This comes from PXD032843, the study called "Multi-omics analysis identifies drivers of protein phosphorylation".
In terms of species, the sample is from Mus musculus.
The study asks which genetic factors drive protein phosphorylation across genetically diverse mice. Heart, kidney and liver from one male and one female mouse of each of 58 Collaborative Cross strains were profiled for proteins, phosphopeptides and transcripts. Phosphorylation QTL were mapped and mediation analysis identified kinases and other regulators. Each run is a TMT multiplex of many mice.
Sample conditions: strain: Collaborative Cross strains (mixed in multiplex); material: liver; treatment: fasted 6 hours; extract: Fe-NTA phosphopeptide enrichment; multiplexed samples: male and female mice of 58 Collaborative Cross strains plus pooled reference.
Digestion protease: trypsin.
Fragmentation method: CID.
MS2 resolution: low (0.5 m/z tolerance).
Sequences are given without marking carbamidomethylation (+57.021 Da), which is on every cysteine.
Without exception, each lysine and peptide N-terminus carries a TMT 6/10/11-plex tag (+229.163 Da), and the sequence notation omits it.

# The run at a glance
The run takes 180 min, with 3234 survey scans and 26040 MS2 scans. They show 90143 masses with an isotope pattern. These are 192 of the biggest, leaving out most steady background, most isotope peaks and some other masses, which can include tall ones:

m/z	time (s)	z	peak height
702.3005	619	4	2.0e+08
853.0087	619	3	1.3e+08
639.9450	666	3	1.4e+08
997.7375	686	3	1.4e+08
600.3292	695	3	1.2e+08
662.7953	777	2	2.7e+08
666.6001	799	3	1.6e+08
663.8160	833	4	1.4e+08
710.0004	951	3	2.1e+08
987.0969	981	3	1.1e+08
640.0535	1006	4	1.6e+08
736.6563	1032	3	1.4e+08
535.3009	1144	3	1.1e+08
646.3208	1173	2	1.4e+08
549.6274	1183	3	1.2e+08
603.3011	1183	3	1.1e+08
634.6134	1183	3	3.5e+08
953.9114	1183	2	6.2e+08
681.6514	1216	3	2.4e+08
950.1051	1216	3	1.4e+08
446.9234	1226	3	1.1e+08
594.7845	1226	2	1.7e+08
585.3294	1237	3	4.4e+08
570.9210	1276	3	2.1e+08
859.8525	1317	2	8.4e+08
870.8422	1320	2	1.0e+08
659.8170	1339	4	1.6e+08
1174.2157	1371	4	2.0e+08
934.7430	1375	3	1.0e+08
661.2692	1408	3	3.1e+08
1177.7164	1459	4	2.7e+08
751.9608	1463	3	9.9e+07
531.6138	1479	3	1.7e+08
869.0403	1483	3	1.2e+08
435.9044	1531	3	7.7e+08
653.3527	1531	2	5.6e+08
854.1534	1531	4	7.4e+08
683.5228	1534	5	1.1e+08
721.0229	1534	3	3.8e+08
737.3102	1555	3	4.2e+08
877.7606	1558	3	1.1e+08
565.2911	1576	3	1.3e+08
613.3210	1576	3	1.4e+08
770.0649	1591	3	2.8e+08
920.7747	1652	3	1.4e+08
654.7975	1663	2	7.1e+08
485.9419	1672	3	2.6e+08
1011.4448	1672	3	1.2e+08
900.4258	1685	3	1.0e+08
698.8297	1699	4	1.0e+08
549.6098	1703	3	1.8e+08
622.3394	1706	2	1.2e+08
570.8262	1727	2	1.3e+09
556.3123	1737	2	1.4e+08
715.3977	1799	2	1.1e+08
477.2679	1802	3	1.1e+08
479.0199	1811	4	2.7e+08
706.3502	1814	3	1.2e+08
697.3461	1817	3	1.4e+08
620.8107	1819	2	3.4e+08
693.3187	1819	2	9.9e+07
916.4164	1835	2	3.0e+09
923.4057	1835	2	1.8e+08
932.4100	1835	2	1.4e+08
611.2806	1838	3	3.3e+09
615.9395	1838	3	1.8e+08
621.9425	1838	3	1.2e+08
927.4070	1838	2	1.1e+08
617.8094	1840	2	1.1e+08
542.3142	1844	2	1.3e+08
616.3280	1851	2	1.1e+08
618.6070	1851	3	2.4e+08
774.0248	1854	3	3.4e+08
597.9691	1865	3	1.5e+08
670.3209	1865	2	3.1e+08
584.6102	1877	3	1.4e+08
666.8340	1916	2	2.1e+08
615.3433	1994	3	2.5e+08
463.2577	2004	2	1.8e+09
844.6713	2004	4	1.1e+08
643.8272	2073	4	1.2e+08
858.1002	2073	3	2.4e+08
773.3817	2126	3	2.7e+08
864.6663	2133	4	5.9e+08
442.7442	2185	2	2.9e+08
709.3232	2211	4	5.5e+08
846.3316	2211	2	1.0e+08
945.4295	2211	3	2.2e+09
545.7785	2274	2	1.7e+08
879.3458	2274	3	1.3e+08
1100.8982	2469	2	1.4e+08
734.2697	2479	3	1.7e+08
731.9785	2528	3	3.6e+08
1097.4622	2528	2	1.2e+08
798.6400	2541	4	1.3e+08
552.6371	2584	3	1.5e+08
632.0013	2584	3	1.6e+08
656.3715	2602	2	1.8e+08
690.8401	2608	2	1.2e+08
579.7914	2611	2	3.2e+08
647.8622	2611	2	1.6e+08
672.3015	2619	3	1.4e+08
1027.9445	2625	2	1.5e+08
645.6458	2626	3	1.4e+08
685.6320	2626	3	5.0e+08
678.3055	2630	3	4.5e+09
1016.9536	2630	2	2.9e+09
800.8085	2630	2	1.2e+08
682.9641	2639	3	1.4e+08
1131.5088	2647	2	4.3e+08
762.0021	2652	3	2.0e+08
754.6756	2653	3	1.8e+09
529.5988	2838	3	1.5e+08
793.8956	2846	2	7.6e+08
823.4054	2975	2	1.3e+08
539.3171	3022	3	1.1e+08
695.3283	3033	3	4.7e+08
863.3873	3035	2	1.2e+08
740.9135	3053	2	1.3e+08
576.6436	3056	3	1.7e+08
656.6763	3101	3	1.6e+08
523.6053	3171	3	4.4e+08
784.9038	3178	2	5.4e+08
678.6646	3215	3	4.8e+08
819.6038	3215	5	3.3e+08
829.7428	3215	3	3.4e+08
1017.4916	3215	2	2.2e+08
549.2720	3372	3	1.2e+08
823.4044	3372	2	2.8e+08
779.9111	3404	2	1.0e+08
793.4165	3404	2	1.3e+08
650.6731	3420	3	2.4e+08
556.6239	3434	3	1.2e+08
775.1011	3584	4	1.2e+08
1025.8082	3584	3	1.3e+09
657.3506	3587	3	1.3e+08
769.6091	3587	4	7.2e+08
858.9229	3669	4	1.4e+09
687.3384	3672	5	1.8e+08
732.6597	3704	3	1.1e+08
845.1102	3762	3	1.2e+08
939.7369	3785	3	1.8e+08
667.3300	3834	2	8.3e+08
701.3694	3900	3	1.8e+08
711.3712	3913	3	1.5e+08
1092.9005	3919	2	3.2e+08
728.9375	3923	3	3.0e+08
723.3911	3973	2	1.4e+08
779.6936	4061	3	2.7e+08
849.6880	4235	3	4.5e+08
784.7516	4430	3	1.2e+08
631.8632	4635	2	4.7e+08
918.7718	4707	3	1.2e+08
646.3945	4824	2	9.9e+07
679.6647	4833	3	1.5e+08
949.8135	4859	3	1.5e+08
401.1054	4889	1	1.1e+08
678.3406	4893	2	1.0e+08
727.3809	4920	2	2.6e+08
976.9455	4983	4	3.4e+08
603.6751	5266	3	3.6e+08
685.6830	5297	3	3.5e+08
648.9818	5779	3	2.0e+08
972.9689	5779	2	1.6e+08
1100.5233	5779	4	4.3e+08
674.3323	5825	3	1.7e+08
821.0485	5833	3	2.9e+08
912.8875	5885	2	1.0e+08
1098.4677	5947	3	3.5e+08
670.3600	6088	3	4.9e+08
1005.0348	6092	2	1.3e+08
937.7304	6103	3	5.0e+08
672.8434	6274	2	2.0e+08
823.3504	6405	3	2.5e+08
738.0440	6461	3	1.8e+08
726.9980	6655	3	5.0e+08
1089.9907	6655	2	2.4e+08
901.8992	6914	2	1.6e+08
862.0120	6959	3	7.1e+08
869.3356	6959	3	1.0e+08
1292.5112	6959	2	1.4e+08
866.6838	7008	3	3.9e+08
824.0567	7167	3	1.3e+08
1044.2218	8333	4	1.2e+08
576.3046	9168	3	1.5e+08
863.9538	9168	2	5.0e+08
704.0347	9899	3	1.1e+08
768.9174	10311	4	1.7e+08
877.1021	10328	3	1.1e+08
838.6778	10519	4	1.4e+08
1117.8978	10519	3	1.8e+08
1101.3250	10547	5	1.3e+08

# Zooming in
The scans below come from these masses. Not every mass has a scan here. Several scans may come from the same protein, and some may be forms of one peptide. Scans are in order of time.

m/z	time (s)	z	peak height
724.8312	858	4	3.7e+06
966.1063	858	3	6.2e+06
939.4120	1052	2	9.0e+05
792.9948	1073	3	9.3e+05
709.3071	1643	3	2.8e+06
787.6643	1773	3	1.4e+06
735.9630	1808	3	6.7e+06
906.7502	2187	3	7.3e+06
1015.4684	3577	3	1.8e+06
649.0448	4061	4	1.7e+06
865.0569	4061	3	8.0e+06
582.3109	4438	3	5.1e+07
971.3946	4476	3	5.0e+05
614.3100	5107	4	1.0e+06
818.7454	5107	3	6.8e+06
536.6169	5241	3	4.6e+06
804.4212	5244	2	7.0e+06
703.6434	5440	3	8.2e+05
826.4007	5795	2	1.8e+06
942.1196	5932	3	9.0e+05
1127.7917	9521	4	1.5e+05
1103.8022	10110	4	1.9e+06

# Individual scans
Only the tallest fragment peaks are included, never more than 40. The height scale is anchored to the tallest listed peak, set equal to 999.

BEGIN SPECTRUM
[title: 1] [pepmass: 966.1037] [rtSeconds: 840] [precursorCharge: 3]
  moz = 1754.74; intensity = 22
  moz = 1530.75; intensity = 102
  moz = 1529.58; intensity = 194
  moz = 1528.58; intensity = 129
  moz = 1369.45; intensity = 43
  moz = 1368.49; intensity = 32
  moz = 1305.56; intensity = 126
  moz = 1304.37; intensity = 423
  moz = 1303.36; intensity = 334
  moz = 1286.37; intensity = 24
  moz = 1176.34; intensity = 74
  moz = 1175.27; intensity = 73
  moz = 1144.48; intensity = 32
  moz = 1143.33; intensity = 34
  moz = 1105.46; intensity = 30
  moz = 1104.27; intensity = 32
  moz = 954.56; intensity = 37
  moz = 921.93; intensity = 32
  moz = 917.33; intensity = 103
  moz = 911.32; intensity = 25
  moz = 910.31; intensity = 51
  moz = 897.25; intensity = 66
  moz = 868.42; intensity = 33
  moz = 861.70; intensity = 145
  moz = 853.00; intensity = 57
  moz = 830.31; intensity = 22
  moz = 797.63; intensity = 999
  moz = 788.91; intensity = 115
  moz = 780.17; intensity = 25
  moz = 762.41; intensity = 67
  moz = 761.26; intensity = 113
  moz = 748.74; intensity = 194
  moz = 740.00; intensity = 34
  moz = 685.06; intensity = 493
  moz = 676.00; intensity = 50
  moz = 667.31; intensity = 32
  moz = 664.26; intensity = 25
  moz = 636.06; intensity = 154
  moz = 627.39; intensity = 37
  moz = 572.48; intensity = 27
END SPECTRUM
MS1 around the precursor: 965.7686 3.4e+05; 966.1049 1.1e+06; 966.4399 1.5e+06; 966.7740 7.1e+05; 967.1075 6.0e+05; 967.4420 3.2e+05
Sequence: DGGGENTDEAQPQPQSQS[Phospho]PSSNK 85%; anything else 15%
Protein: Serine/threonine-protein phosphatase 2A 56 kDa regulatory subunit (Ppp2r5d, Q7TNL5)
Peak annotations:
y9^2 or y10-H3PO4^2 636.06
y4 664.26
y10^2 685.06
y11^2 748.74
y5 761.26
y5 13C 762.41
y12^2 797.63
y6-H3PO4 830.31
y13^2 861.70
b15-H2O^2 868.42
y14^2 897.25
y6-H2O 910.31
b9 1104.27
y8 1143.33
b10 1175.27
b11-NH3 1286.37
b11 1303.36
y10 1368.49
b13 1528.58

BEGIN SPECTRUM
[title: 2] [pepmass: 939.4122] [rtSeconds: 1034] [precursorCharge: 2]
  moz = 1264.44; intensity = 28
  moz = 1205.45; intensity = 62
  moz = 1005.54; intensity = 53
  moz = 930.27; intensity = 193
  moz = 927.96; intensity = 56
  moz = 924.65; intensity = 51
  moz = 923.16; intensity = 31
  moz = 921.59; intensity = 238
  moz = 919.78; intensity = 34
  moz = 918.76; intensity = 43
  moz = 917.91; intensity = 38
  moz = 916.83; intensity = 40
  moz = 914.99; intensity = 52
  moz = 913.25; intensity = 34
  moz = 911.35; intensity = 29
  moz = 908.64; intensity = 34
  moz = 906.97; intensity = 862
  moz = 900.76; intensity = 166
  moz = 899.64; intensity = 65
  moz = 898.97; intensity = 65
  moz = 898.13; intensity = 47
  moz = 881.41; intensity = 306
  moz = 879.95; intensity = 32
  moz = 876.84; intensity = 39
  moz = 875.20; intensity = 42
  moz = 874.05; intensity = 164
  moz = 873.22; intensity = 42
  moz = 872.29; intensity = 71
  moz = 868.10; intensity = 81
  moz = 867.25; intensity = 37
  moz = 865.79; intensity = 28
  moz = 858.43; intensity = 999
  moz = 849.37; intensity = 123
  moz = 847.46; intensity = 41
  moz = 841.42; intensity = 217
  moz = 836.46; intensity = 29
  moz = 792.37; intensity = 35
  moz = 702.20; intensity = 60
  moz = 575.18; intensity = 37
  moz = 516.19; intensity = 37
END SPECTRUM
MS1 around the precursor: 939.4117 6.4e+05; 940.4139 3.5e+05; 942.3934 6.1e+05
Sequence: EM[Oxidation]S[Phospho]SLSSEGEVQNR 80%; EM[Oxidation]SS[Phospho]LSSEGEVQNR 10%
Protein: ATP-binding cassette sub-family C member 3 (Abcc3, B2RX12)
Peak annotations (best match):
y4 516.19
b3-H3PO4 575.18
y6 702.20
b5 873.22
precursor-H2O^2 930.27
y11 1205.45
b10-H3PO4 1264.44

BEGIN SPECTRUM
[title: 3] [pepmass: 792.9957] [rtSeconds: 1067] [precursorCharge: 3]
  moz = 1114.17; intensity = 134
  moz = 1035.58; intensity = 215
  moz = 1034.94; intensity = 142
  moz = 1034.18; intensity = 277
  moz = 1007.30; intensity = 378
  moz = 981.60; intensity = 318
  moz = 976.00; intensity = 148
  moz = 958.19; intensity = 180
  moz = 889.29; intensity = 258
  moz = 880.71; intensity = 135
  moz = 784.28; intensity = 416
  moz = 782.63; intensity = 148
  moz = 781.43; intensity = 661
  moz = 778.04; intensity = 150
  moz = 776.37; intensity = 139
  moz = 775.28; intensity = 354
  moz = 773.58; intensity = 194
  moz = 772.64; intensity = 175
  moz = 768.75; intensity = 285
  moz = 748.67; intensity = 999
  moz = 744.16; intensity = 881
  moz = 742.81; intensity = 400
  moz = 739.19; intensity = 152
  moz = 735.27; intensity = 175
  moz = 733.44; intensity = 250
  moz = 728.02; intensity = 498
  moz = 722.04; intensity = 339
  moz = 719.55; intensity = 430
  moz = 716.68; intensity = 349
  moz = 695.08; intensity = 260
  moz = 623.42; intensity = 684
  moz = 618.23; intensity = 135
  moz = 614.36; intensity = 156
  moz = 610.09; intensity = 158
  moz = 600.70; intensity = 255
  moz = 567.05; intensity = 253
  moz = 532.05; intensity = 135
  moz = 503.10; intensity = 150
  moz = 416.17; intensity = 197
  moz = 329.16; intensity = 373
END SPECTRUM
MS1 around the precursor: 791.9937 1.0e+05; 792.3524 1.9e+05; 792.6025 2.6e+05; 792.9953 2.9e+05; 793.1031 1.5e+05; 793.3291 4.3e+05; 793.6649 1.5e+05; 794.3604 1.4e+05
Sequence: AM[Oxidation]AEEDNGS[Phospho]IGEETDSSPGR 85%; anything else 15%
Protein: Stromal interaction molecule 1 (Stim1, P70302)
Peak annotations:
y3 329.16
y4 416.17
y5 503.10
y6 618.23
b10-H3PO4^2 623.42
b12-H3PO4^2 716.68
y7 719.55
b14^2 or y17-H3PO4^2 880.71
b15-H3PO4^2 889.29
b17-H3PO4^2 976.00
b16^2 981.60

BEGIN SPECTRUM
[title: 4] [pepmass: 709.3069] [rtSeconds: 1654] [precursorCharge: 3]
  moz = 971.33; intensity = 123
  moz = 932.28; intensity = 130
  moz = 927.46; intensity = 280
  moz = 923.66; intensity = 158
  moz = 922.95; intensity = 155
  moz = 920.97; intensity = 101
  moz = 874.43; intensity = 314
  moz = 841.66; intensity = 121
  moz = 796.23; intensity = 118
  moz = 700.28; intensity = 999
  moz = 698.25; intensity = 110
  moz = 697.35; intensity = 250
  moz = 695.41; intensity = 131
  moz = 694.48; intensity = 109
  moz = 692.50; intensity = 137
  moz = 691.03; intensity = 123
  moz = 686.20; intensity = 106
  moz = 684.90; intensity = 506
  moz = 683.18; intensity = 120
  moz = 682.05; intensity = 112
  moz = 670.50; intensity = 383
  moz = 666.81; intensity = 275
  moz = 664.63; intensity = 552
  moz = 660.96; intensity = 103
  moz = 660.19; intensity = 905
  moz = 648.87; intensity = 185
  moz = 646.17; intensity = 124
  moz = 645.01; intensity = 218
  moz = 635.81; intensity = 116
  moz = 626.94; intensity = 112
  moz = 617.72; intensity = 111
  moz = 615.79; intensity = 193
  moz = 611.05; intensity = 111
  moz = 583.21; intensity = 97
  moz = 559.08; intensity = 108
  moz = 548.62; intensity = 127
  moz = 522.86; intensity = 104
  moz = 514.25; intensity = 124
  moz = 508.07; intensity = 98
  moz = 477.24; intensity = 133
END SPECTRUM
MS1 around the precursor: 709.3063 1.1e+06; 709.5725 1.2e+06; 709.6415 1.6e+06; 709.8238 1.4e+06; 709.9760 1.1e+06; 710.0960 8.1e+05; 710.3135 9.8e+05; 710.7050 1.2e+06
Sequence: DLTHS[Phospho]DSESSLHMSDR 40%; DLTHSDS[Phospho]ESSLHMSDR 35%; DLTHSDSESS[Phospho]LHMSDR 5%; anything else 20%
Protein: Stromal interaction molecule 1 (Stim1, P70302)
Peak annotations (best match):
y4 508.07
b10-H3PO4^2 635.81
b10^2 684.90
b11-H3PO4^2 692.50
b15-H3PO4^2 927.46
y8 932.28

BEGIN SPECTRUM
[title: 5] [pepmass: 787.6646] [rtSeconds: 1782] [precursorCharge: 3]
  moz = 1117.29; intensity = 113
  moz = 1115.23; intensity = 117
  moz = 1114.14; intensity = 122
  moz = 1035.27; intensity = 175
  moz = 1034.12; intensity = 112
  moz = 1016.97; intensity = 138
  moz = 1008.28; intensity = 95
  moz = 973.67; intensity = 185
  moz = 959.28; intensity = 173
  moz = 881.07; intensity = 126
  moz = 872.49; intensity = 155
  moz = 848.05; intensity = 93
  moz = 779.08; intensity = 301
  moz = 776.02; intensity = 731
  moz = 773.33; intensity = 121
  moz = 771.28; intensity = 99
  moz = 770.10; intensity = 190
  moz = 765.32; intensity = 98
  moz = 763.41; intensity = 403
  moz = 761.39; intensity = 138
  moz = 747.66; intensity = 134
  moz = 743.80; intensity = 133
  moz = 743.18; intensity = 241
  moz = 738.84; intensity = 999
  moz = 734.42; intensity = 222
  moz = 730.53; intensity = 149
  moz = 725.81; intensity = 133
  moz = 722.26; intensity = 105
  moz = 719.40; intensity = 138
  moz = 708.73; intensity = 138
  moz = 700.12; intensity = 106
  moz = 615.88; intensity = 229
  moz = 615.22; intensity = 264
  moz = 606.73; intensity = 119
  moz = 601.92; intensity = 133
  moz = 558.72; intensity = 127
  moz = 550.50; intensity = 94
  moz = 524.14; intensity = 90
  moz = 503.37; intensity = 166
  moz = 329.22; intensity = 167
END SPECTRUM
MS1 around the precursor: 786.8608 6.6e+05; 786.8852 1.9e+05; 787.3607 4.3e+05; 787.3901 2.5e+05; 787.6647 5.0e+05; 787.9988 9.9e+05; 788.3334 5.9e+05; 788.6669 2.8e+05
Compared with scan 3, the neutral mass is about 15.99 Da lighter. Shared peaks include scan 3's y3 and y7. Shifted by that mass, divided by the ion's charge: that scan's b16^2 to 973.67.
Sequence: AMAEEDNGS[Phospho]IGEETDSSPGR 85%; anything else 15%
Protein: Stromal interaction molecule 1 (Stim1, P70302)
Peak annotations:
y3 329.22
b3 or y5 503.37
y7 719.40
b5 761.39
b14^2 872.49
b15-H3PO4^2 or y17-H3PO4^2 881.07
b16^2 973.67

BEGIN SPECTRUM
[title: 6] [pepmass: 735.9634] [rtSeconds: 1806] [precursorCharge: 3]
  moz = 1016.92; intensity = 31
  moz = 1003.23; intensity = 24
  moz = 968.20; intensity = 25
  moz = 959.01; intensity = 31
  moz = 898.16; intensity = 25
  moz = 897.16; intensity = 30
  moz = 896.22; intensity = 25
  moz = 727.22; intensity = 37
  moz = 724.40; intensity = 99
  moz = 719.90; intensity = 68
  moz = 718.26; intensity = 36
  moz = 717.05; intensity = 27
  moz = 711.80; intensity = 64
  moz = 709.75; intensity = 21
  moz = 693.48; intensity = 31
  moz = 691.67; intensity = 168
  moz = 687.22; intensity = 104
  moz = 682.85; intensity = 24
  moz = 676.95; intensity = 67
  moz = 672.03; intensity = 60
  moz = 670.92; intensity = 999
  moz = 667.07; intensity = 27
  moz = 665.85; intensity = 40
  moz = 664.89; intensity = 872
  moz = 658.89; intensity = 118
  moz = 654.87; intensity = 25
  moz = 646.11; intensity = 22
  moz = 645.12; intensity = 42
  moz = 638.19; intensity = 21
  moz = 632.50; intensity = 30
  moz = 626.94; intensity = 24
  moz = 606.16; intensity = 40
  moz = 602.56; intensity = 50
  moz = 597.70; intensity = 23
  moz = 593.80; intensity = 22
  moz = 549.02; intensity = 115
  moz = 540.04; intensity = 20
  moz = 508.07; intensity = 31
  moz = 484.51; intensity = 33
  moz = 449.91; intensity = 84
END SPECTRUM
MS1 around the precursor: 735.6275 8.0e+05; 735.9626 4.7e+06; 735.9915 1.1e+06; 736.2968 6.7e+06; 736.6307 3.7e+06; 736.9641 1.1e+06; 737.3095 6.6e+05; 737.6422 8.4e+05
Sequence: DLTHSDS[Phospho]ES[Phospho]SLHMSDR 40%; DLTHSDS[Phospho]ESS[Phospho]LHMSDR 35%; DLTHSDSES[Phospho]S[Phospho]LHMSDR 5%; DLTHSDS[Phospho]ESSLHMS[Phospho]DR 5%; anything else 15%
Protein: Stromal interaction molecule 1 (Stim1, P70302)
Peak annotations (best match):
b6^2 449.91
y4 508.07
b8-H3PO4^2 549.02
b9-H3PO4^2 632.50
y10^2 654.87
b14^2 959.01

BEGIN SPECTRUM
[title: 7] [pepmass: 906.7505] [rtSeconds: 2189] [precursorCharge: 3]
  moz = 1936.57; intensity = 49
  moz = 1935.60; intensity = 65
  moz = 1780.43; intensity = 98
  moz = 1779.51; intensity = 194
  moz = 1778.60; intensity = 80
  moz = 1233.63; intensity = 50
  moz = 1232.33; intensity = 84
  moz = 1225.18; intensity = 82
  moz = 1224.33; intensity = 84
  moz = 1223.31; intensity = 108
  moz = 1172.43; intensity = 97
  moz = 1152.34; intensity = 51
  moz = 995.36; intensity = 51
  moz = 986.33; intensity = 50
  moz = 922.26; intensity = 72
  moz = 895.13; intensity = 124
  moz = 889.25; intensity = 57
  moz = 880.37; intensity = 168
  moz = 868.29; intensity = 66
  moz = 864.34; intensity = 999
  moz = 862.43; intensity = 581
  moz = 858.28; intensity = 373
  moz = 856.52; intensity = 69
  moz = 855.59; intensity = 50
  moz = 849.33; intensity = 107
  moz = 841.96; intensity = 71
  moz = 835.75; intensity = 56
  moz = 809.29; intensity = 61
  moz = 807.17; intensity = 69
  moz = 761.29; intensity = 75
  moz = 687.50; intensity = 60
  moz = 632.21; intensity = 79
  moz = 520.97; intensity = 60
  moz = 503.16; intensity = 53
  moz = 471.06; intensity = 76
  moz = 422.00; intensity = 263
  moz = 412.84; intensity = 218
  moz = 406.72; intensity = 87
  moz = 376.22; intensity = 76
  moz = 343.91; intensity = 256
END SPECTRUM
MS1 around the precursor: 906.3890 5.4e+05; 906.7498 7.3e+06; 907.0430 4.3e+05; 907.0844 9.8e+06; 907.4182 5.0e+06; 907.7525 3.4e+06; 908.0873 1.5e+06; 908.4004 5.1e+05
Sequence: AMAEEDNGSIGEETDSS[Phospho]PGRK 75%; AMAEEDNGSIGEETDS[Phospho]SPGRK 15%
Protein: Stromal interaction molecule 1 (Stim1, P70302)
Peak annotations (best match):
y4^2 343.91
y1 376.22
y6-H3PO4^2 422.00
y6^2 471.06
b3 503.16
b4 632.21
y11-H3PO4^2 687.50
b5 761.29
b6-H2O 858.28
y17-H3PO4^2 995.36
b20^2 1172.43
b15 1778.60

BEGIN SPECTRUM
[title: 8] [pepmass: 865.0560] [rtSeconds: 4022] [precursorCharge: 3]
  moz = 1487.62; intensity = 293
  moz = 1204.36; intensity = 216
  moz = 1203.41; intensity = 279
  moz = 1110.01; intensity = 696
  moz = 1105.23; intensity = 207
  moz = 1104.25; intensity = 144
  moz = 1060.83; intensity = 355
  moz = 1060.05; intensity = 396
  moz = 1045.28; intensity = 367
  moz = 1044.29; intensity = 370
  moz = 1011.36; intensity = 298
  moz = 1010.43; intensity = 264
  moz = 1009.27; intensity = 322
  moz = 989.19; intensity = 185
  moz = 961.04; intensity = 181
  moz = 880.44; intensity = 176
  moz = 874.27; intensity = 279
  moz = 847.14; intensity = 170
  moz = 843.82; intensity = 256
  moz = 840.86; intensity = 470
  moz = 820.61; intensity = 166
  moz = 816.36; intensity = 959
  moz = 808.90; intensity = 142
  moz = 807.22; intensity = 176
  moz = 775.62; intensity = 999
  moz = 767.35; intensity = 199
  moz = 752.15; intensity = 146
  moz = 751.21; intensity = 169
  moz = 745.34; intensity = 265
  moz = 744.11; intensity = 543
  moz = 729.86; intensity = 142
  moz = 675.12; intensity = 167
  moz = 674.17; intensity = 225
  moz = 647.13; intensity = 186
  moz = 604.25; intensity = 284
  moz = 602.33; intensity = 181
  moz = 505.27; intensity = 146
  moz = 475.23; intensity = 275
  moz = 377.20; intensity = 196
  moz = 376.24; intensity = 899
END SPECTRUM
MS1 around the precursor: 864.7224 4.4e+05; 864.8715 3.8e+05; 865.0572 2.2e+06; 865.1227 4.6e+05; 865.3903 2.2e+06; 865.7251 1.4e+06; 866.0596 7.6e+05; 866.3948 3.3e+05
Sequence: ETDVAEDDVDS[Phospho]VEEM[Oxidation]EVK 99%
Protein: Pre-rRNA-processing protein TSR2 homolog (Tsr2, H7BWY8)
Peak annotations:
y1 376.24
y1 13C 377.20
y2 475.23
y6^2 505.27
b9^2 602.33
y3 604.25
b4 674.17
b12-H3PO4^2 744.11
y4 751.21
b6 874.27
y5 880.44
b7 989.19
y6 1009.27
y6 13C 1010.43
b16-H3PO4^2 1011.36
b16^2 1060.05
b8 1104.25
b9 1203.41
b9 13C 1204.36

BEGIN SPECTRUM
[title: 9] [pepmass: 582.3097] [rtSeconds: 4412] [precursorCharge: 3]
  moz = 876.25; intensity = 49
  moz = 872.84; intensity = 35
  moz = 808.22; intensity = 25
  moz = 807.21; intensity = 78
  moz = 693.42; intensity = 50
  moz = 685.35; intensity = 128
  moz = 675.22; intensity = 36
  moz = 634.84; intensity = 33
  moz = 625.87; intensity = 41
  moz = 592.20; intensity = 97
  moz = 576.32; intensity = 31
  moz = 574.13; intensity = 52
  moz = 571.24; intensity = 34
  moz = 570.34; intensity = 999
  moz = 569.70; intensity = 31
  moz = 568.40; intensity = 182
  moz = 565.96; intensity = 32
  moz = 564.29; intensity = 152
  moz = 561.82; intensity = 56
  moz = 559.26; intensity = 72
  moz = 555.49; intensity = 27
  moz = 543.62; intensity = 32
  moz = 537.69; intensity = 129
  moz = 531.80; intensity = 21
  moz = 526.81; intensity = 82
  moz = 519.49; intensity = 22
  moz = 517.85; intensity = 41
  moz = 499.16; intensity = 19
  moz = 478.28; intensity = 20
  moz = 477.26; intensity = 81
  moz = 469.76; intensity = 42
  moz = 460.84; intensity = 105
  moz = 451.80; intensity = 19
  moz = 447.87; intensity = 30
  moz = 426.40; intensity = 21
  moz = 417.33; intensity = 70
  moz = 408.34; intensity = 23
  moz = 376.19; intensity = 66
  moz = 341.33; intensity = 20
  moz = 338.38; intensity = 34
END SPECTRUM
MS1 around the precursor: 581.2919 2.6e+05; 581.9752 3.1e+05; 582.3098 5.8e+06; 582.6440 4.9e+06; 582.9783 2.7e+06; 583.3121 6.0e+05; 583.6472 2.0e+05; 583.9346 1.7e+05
Sequence: SLS[Phospho]PLSGTTDTK 90%
Protein: Apoptotic chromatin condensation inducer in the nucleus (Acin1, Q9JIX8)
Peak annotations:
y1 376.19
y6^2 426.40
y7-H2O^2 460.84
y7^2 469.76
y2 477.26
y2 13C 478.28
b3-H3PO4 499.16
b9-H2O^2 568.40
y3 592.20
b10^2 634.84
b11^2 685.35
y4 693.42
b5 807.21
b5 13C 808.22

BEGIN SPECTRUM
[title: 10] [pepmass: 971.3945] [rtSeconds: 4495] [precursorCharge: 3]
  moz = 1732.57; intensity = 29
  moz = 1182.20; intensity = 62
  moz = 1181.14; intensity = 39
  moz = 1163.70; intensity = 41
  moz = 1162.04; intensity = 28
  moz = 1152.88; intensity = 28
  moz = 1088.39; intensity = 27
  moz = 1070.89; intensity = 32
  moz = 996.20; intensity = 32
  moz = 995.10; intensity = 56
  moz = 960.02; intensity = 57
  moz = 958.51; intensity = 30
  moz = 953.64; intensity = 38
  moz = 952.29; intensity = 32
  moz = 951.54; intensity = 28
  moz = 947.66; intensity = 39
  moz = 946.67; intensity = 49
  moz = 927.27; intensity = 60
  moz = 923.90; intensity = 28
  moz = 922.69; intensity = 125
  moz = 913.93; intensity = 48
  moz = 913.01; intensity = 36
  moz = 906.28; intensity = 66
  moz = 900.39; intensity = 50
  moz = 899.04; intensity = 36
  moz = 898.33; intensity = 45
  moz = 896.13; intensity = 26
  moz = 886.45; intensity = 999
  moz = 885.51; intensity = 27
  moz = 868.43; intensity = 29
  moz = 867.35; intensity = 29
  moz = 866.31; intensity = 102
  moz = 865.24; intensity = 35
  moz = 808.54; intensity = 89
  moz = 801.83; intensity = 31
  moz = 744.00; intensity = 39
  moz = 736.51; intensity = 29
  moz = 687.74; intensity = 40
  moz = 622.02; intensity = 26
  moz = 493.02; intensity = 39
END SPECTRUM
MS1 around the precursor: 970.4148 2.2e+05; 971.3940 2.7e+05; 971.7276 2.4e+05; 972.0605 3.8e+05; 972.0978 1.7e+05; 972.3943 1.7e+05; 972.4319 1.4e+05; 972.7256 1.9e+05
Sequence: STSGNDDSTS[Phospho]LDLEWEDEEGM[Oxidation]NR 35%; STSGNDDS[Phospho]TSLDLEWEDEEGM[Oxidation]NR 30%; STSGNDDST[Phospho]SLDLEWEDEEGM[Oxidation]NR 15%; anything else 20%
Protein: AP1AR (Ap1ar, E9PYF7), if the peptide is right
Peak annotations (best match):
y4 493.02
y5 622.02
b11^2 687.74
b13^2 801.83
y7 or b14^2 866.31
b7 906.28
y9 1181.14

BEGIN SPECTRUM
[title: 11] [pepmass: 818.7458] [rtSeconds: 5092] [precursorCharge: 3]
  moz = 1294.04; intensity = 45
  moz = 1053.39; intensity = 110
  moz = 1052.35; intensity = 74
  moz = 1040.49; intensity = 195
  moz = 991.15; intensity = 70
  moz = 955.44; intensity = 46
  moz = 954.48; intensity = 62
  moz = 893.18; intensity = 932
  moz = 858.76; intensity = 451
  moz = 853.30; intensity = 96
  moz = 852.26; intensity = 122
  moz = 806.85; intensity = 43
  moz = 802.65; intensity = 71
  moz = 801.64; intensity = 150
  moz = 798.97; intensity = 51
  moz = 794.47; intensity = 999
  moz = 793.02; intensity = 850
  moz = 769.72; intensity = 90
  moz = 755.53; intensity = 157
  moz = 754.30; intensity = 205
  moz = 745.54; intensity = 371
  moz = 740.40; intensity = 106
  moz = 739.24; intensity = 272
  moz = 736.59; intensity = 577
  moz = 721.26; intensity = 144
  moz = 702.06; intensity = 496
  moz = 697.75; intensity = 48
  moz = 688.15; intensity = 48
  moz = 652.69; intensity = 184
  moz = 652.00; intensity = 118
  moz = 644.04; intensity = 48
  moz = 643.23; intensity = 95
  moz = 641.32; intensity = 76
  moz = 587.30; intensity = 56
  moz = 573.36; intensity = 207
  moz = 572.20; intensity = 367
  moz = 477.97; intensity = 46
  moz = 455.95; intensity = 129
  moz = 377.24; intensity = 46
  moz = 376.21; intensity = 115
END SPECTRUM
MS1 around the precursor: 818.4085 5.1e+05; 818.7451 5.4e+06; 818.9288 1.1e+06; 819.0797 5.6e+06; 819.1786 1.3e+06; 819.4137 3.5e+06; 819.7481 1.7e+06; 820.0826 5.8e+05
Sequence: GHSDSSASESEVSLLS[Phospho]PVK 90%
Protein: Serine/threonine-protein phosphatase 4 regulatory subunit 2 (Ppp4r2, Q0VGB7)
Peak annotations:
y1 376.21
y7-H3PO4^2 477.97
y3 572.20
y4-H3PO4 641.32
b11-H2O^2 643.23
b11^2 652.69
b12^2 702.06
y4-H2O 721.26
y4 739.24
y4 13C 740.40
b13^2 745.54
y5-H3PO4 754.30
b14^2 801.64
y5 852.26
b15^2 858.76
b16-H3PO4^2 893.18
y7-H3PO4 954.48
y7-H3PO4 13C 955.44
b18-H3PO4^2 991.15
y7 1052.35
y8-H3PO4 1053.39

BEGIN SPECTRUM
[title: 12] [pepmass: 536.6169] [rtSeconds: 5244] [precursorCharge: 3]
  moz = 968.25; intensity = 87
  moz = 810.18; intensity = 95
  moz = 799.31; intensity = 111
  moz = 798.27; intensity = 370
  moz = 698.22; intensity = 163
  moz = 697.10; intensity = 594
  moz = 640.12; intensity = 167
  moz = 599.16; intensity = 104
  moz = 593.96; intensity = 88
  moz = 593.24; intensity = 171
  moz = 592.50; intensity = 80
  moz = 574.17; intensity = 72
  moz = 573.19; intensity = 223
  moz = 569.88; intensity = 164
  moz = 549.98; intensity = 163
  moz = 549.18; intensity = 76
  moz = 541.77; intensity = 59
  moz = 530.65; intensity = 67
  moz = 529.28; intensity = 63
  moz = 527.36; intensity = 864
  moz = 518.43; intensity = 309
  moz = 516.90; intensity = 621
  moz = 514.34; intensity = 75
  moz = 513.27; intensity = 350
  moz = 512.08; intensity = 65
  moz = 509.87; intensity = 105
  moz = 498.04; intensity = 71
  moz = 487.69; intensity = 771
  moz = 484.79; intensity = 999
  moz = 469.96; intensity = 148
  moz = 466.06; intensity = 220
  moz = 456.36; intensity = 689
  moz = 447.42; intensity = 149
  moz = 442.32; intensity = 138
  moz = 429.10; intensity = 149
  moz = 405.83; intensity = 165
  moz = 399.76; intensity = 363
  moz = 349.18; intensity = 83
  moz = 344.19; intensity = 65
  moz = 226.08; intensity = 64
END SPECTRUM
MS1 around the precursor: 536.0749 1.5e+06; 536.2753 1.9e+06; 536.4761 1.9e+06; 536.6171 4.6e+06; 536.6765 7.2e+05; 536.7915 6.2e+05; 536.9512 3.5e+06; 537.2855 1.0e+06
Sequence: LTEPQLGLGS[Phospho]QR 99%
Protein: Stromal interaction molecule 1 (Stim1, P70302)
Peak annotations:
y6^2 349.18
b5^2 399.76
y7^2 405.83
y4-H3PO4 429.10
b6-H2O^2 447.42
b6^2 456.36
y3 469.96
b7^2 484.79
y9^2 518.43
precursor-H2O^3 530.65
b8^2 541.77
b9^2 569.88
b3 573.19
b3 13C 574.17
y6-H3PO4 599.16
y5 640.12
y6 697.10
y6 13C 698.22
b5 798.27
b5 13C 799.31
y7 810.18

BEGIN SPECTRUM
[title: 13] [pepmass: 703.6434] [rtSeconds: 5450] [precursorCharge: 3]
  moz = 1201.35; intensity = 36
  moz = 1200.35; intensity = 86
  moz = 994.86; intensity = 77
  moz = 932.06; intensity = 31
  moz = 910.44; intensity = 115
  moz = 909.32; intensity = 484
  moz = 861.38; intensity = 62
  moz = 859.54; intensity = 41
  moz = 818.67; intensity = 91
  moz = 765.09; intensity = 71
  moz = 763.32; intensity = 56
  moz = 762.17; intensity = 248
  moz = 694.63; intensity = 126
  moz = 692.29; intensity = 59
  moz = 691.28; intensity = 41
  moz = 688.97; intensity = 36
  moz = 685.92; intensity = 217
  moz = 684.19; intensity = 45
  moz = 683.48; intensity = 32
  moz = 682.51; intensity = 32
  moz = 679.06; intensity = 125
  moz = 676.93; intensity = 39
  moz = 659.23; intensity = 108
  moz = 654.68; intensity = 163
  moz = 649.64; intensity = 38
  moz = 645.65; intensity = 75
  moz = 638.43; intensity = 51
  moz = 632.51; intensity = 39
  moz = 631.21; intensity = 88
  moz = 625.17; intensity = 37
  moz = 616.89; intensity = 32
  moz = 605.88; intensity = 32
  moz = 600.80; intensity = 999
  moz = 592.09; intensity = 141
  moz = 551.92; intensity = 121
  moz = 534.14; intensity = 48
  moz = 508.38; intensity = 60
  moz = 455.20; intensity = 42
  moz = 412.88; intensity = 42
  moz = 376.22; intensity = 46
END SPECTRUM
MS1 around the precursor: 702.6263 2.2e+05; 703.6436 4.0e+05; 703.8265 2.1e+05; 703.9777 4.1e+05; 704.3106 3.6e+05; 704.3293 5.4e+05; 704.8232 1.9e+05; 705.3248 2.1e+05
Sequence: MNGVMFPGNS[Phospho]PNYTDR 85%; MNGVMFPGNSPNYT[Phospho]DR 5%
Protein: Serine/threonine-protein phosphatase 4 regulatory subunit 2 (Ppp4r2, Q0VGB7)
Peak annotations (best match):
y10-H3PO4^2 or y9^2 551.92
y10-NH3^2 or y10-H2O^2 592.09
y10^2 600.80
y11-H3PO4^2 625.17
b4 631.21
b5 762.17
b5 13C 763.32
y6 765.09
b14-H3PO4^2 861.38
b6 909.32
y10 1200.35
y10 13C 1201.35

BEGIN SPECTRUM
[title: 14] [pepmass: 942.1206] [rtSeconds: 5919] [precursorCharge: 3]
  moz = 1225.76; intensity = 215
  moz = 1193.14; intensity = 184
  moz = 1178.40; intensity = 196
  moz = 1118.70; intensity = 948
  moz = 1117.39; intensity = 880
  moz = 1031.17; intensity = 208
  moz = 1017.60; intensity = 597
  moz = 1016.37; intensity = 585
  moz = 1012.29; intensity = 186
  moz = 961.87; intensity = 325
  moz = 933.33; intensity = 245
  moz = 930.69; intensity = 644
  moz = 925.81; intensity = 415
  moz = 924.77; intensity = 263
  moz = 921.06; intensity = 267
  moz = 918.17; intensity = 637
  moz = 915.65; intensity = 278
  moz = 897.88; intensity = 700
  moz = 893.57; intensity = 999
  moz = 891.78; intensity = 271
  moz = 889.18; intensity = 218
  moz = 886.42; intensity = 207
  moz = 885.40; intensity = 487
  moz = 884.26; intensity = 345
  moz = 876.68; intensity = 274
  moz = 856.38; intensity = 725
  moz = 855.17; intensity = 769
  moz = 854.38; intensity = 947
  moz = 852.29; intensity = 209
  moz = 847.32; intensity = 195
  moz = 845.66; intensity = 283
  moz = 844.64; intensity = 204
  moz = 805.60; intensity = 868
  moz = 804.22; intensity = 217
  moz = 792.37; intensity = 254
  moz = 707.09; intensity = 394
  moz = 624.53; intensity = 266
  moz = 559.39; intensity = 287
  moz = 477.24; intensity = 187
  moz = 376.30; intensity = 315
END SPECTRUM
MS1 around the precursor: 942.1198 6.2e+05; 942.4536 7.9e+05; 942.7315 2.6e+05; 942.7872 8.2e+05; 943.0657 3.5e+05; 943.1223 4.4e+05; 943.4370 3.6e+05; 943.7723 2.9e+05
Sequence: LSSDATVLTPNTESS[Phospho]CDLM[Oxidation]TK 45%; LSSDATVLTPNTES[Phospho]SCDLM[Oxidation]TK 45%; LSSDATVLTPNT[Phospho]ESSCDLM[Oxidation]TK 10%
Protein: AP1AR (Ap1ar, E9PYF7)
Peak annotations (best match):
y1 376.30
y2 477.24
b9^2 559.39
y3 624.53
b6 804.22
y11^2 or y12-H3PO4^2 805.60
y5 852.29
y12^2 854.38
b7-H2O 885.40
b7-H2O 13C 886.42
b15-H2O^2 897.88
y14^2 or y15-H3PO4^2 961.87
y6 1012.29
b8 1016.37
b9 1117.39

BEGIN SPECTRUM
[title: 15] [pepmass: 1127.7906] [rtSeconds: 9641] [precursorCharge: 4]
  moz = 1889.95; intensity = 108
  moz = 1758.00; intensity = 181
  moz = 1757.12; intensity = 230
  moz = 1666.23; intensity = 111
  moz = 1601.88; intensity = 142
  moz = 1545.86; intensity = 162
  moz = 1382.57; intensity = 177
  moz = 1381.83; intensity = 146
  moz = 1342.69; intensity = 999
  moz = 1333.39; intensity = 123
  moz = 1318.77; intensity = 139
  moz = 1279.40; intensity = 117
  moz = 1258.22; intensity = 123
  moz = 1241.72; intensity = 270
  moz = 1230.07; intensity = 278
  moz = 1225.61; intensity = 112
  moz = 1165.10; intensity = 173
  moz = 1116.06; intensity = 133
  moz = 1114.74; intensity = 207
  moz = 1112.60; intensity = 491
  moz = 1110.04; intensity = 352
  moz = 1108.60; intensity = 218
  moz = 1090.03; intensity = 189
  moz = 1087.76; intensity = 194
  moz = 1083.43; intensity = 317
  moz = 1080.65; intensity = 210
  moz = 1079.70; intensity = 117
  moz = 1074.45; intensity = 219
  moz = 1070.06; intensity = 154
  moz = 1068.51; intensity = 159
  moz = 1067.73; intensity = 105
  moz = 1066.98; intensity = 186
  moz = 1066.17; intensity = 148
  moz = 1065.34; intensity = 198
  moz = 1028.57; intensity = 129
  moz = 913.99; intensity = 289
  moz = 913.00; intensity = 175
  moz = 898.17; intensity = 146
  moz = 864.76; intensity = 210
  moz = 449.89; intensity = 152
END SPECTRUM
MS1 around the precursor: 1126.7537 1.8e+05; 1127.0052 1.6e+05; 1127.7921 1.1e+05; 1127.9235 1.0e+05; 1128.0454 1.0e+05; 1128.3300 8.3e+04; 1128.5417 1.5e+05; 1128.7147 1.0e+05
Sequence: EASS[Phospho]PPTHIQLQEEM[Oxidation]EPVEGPAPPVLIQLS[Phospho]PPNTDAGAR 70%; EAS[Phospho]SPPTHIQLQEEM[Oxidation]EPVEGPAPPVLIQLS[Phospho]PPNTDAGAR 15%; anything else 15%
Protein: Apoptotic chromatin condensation inducer in the nucleus (Acin1, Q9JIX8)
Peak annotations (best match):
y9^2 449.89
y10 1065.34
y10 13C 1066.17
b16^2 or b17-H3PO4^2 1066.98
y11-H3PO4 1080.65
b18^2 1165.10
b20^2 1258.22
b22-H2O^2 1333.39
b23-H2O^2 1381.83
b27^2 1601.88
b28^2 1666.23
b30-H3PO4^2 or y32-NH3^2 1757.12

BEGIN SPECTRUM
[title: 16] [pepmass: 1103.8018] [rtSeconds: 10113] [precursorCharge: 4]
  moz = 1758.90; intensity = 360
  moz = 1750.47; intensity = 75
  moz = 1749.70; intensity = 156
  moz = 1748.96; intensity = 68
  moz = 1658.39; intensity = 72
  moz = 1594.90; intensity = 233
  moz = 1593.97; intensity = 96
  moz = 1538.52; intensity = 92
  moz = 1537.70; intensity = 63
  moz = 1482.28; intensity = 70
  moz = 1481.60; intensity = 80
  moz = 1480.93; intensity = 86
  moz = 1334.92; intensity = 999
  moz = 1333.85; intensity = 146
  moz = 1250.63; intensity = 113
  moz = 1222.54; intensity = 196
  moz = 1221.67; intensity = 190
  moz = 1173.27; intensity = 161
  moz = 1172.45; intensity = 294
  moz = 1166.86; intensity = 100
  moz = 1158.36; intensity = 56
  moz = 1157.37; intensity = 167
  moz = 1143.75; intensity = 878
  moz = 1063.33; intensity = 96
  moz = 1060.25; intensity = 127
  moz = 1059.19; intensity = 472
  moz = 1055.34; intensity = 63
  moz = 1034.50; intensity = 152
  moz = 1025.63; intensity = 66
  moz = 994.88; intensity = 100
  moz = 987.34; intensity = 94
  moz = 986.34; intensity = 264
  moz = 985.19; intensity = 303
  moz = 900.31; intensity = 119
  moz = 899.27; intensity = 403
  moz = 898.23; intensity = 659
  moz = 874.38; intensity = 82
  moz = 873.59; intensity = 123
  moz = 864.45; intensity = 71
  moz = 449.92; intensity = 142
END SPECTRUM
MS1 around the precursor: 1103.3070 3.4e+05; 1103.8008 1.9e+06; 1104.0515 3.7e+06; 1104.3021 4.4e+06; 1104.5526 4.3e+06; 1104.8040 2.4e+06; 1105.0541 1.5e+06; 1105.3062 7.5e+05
Sequence: EASS[Phospho]PPTHIQLQEEMEPVEGPAPPVLIQLSPPNTDAGAR 70%; EAS[Phospho]SPPTHIQLQEEMEPVEGPAPPVLIQLSPPNTDAGAR 15%; anything else 15%
Protein: Apoptotic chromatin condensation inducer in the nucleus (Acin1, Q9JIX8)
Peak annotations (best match):
y9^2 449.92
b13^2 864.45
y17^2 873.59
y9 898.23
y9 13C 899.27
y10 985.19
b15^2 994.88
b16^2 1059.19
b18^2 1157.37
b19-H3PO4^2 1172.45
b19^2 1221.67
b23-H3PO4^2 1333.85
b25^2 1480.93
b26^2 1537.70
b27^2 1593.97
b30-H2O^2 1748.96
b14-H3PO4 1758.90

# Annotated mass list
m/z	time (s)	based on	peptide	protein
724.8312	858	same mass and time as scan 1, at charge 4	DGGGENTDEAQPQPQSQS[Phospho]PSSNK	Ppp2r5d
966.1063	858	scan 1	DGGGENTDEAQPQPQSQS[Phospho]PSSNK	Ppp2r5d
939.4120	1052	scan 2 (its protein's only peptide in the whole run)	EM[Oxidation]S[Phospho]SLSSEGEVQNR (site uncertain)	Abcc3 (rests on one peptide)
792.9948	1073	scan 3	AM[Oxidation]AEEDNGS[Phospho]IGEETDSSPGR	Stim1
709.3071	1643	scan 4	DLTHS[Phospho]DSESSLHMSDR (site uncertain)	Stim1
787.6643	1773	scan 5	AMAEEDNGS[Phospho]IGEETDSSPGR	Stim1
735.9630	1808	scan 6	DLTHSDS[Phospho]ES[Phospho]SLHMSDR (site uncertain)	Stim1
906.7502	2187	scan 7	AMAEEDNGSIGEETDSS[Phospho]PGRK (site uncertain)	Stim1
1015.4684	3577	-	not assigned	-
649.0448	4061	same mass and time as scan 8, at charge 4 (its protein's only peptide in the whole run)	ETDVAEDDVDS[Phospho]VEEM[Oxidation]EVK	Tsr2 (rests on one peptide)
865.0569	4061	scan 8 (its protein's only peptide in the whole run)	ETDVAEDDVDS[Phospho]VEEM[Oxidation]EVK	Tsr2 (rests on one peptide)
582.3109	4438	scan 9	SLS[Phospho]PLSGTTDTK	Acin1
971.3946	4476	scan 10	STSGNDDSTS[Phospho]LDLEWEDEEGM[Oxidation]NR (only a guess)	Ap1ar, if the peptide is right
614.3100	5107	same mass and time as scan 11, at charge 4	GHSDSSASESEVSLLS[Phospho]PVK	Ppp4r2
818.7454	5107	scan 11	GHSDSSASESEVSLLS[Phospho]PVK	Ppp4r2
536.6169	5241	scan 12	LTEPQLGLGS[Phospho]QR	Stim1
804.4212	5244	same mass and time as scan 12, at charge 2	LTEPQLGLGS[Phospho]QR	Stim1
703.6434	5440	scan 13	MNGVMFPGNS[Phospho]PNYTDR (site uncertain)	Ppp4r2
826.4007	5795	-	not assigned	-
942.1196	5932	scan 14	LSSDATVLTPNTESS[Phospho]CDLM[Oxidation]TK (site uncertain)	Ap1ar
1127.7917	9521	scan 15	EASS[Phospho]PPTHIQLQEEM[Oxidation]EPVEGPAPPVLIQLS[Phospho]PPNTDAGAR (site uncertain)	Acin1
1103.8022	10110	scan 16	EASS[Phospho]PPTHIQLQEEMEPVEGPAPPVLIQLSPPNTDAGAR (site uncertain)	Acin1

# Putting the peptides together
- Scans 3, 4, 5, 6, 7 and 12: 4 peptides of Stromal interaction molecule 1 (Stim1, P70302). These scans cover residues 503-530 and 652-672 of its 685 residues.
- Scans 9, 15 and 16: 2 peptides of Apoptotic chromatin condensation inducer in the nucleus (Acin1, Q9JIX8). These scans cover residues 425-463 and 477-488 of its 1338 residues.
- Scans 11 and 13: 2 peptides of Serine/threonine-protein phosphatase 4 regulatory subunit 2 (Ppp4r2, Q0VGB7). These scans cover residues 150-165 and 211-229 of its 417 residues.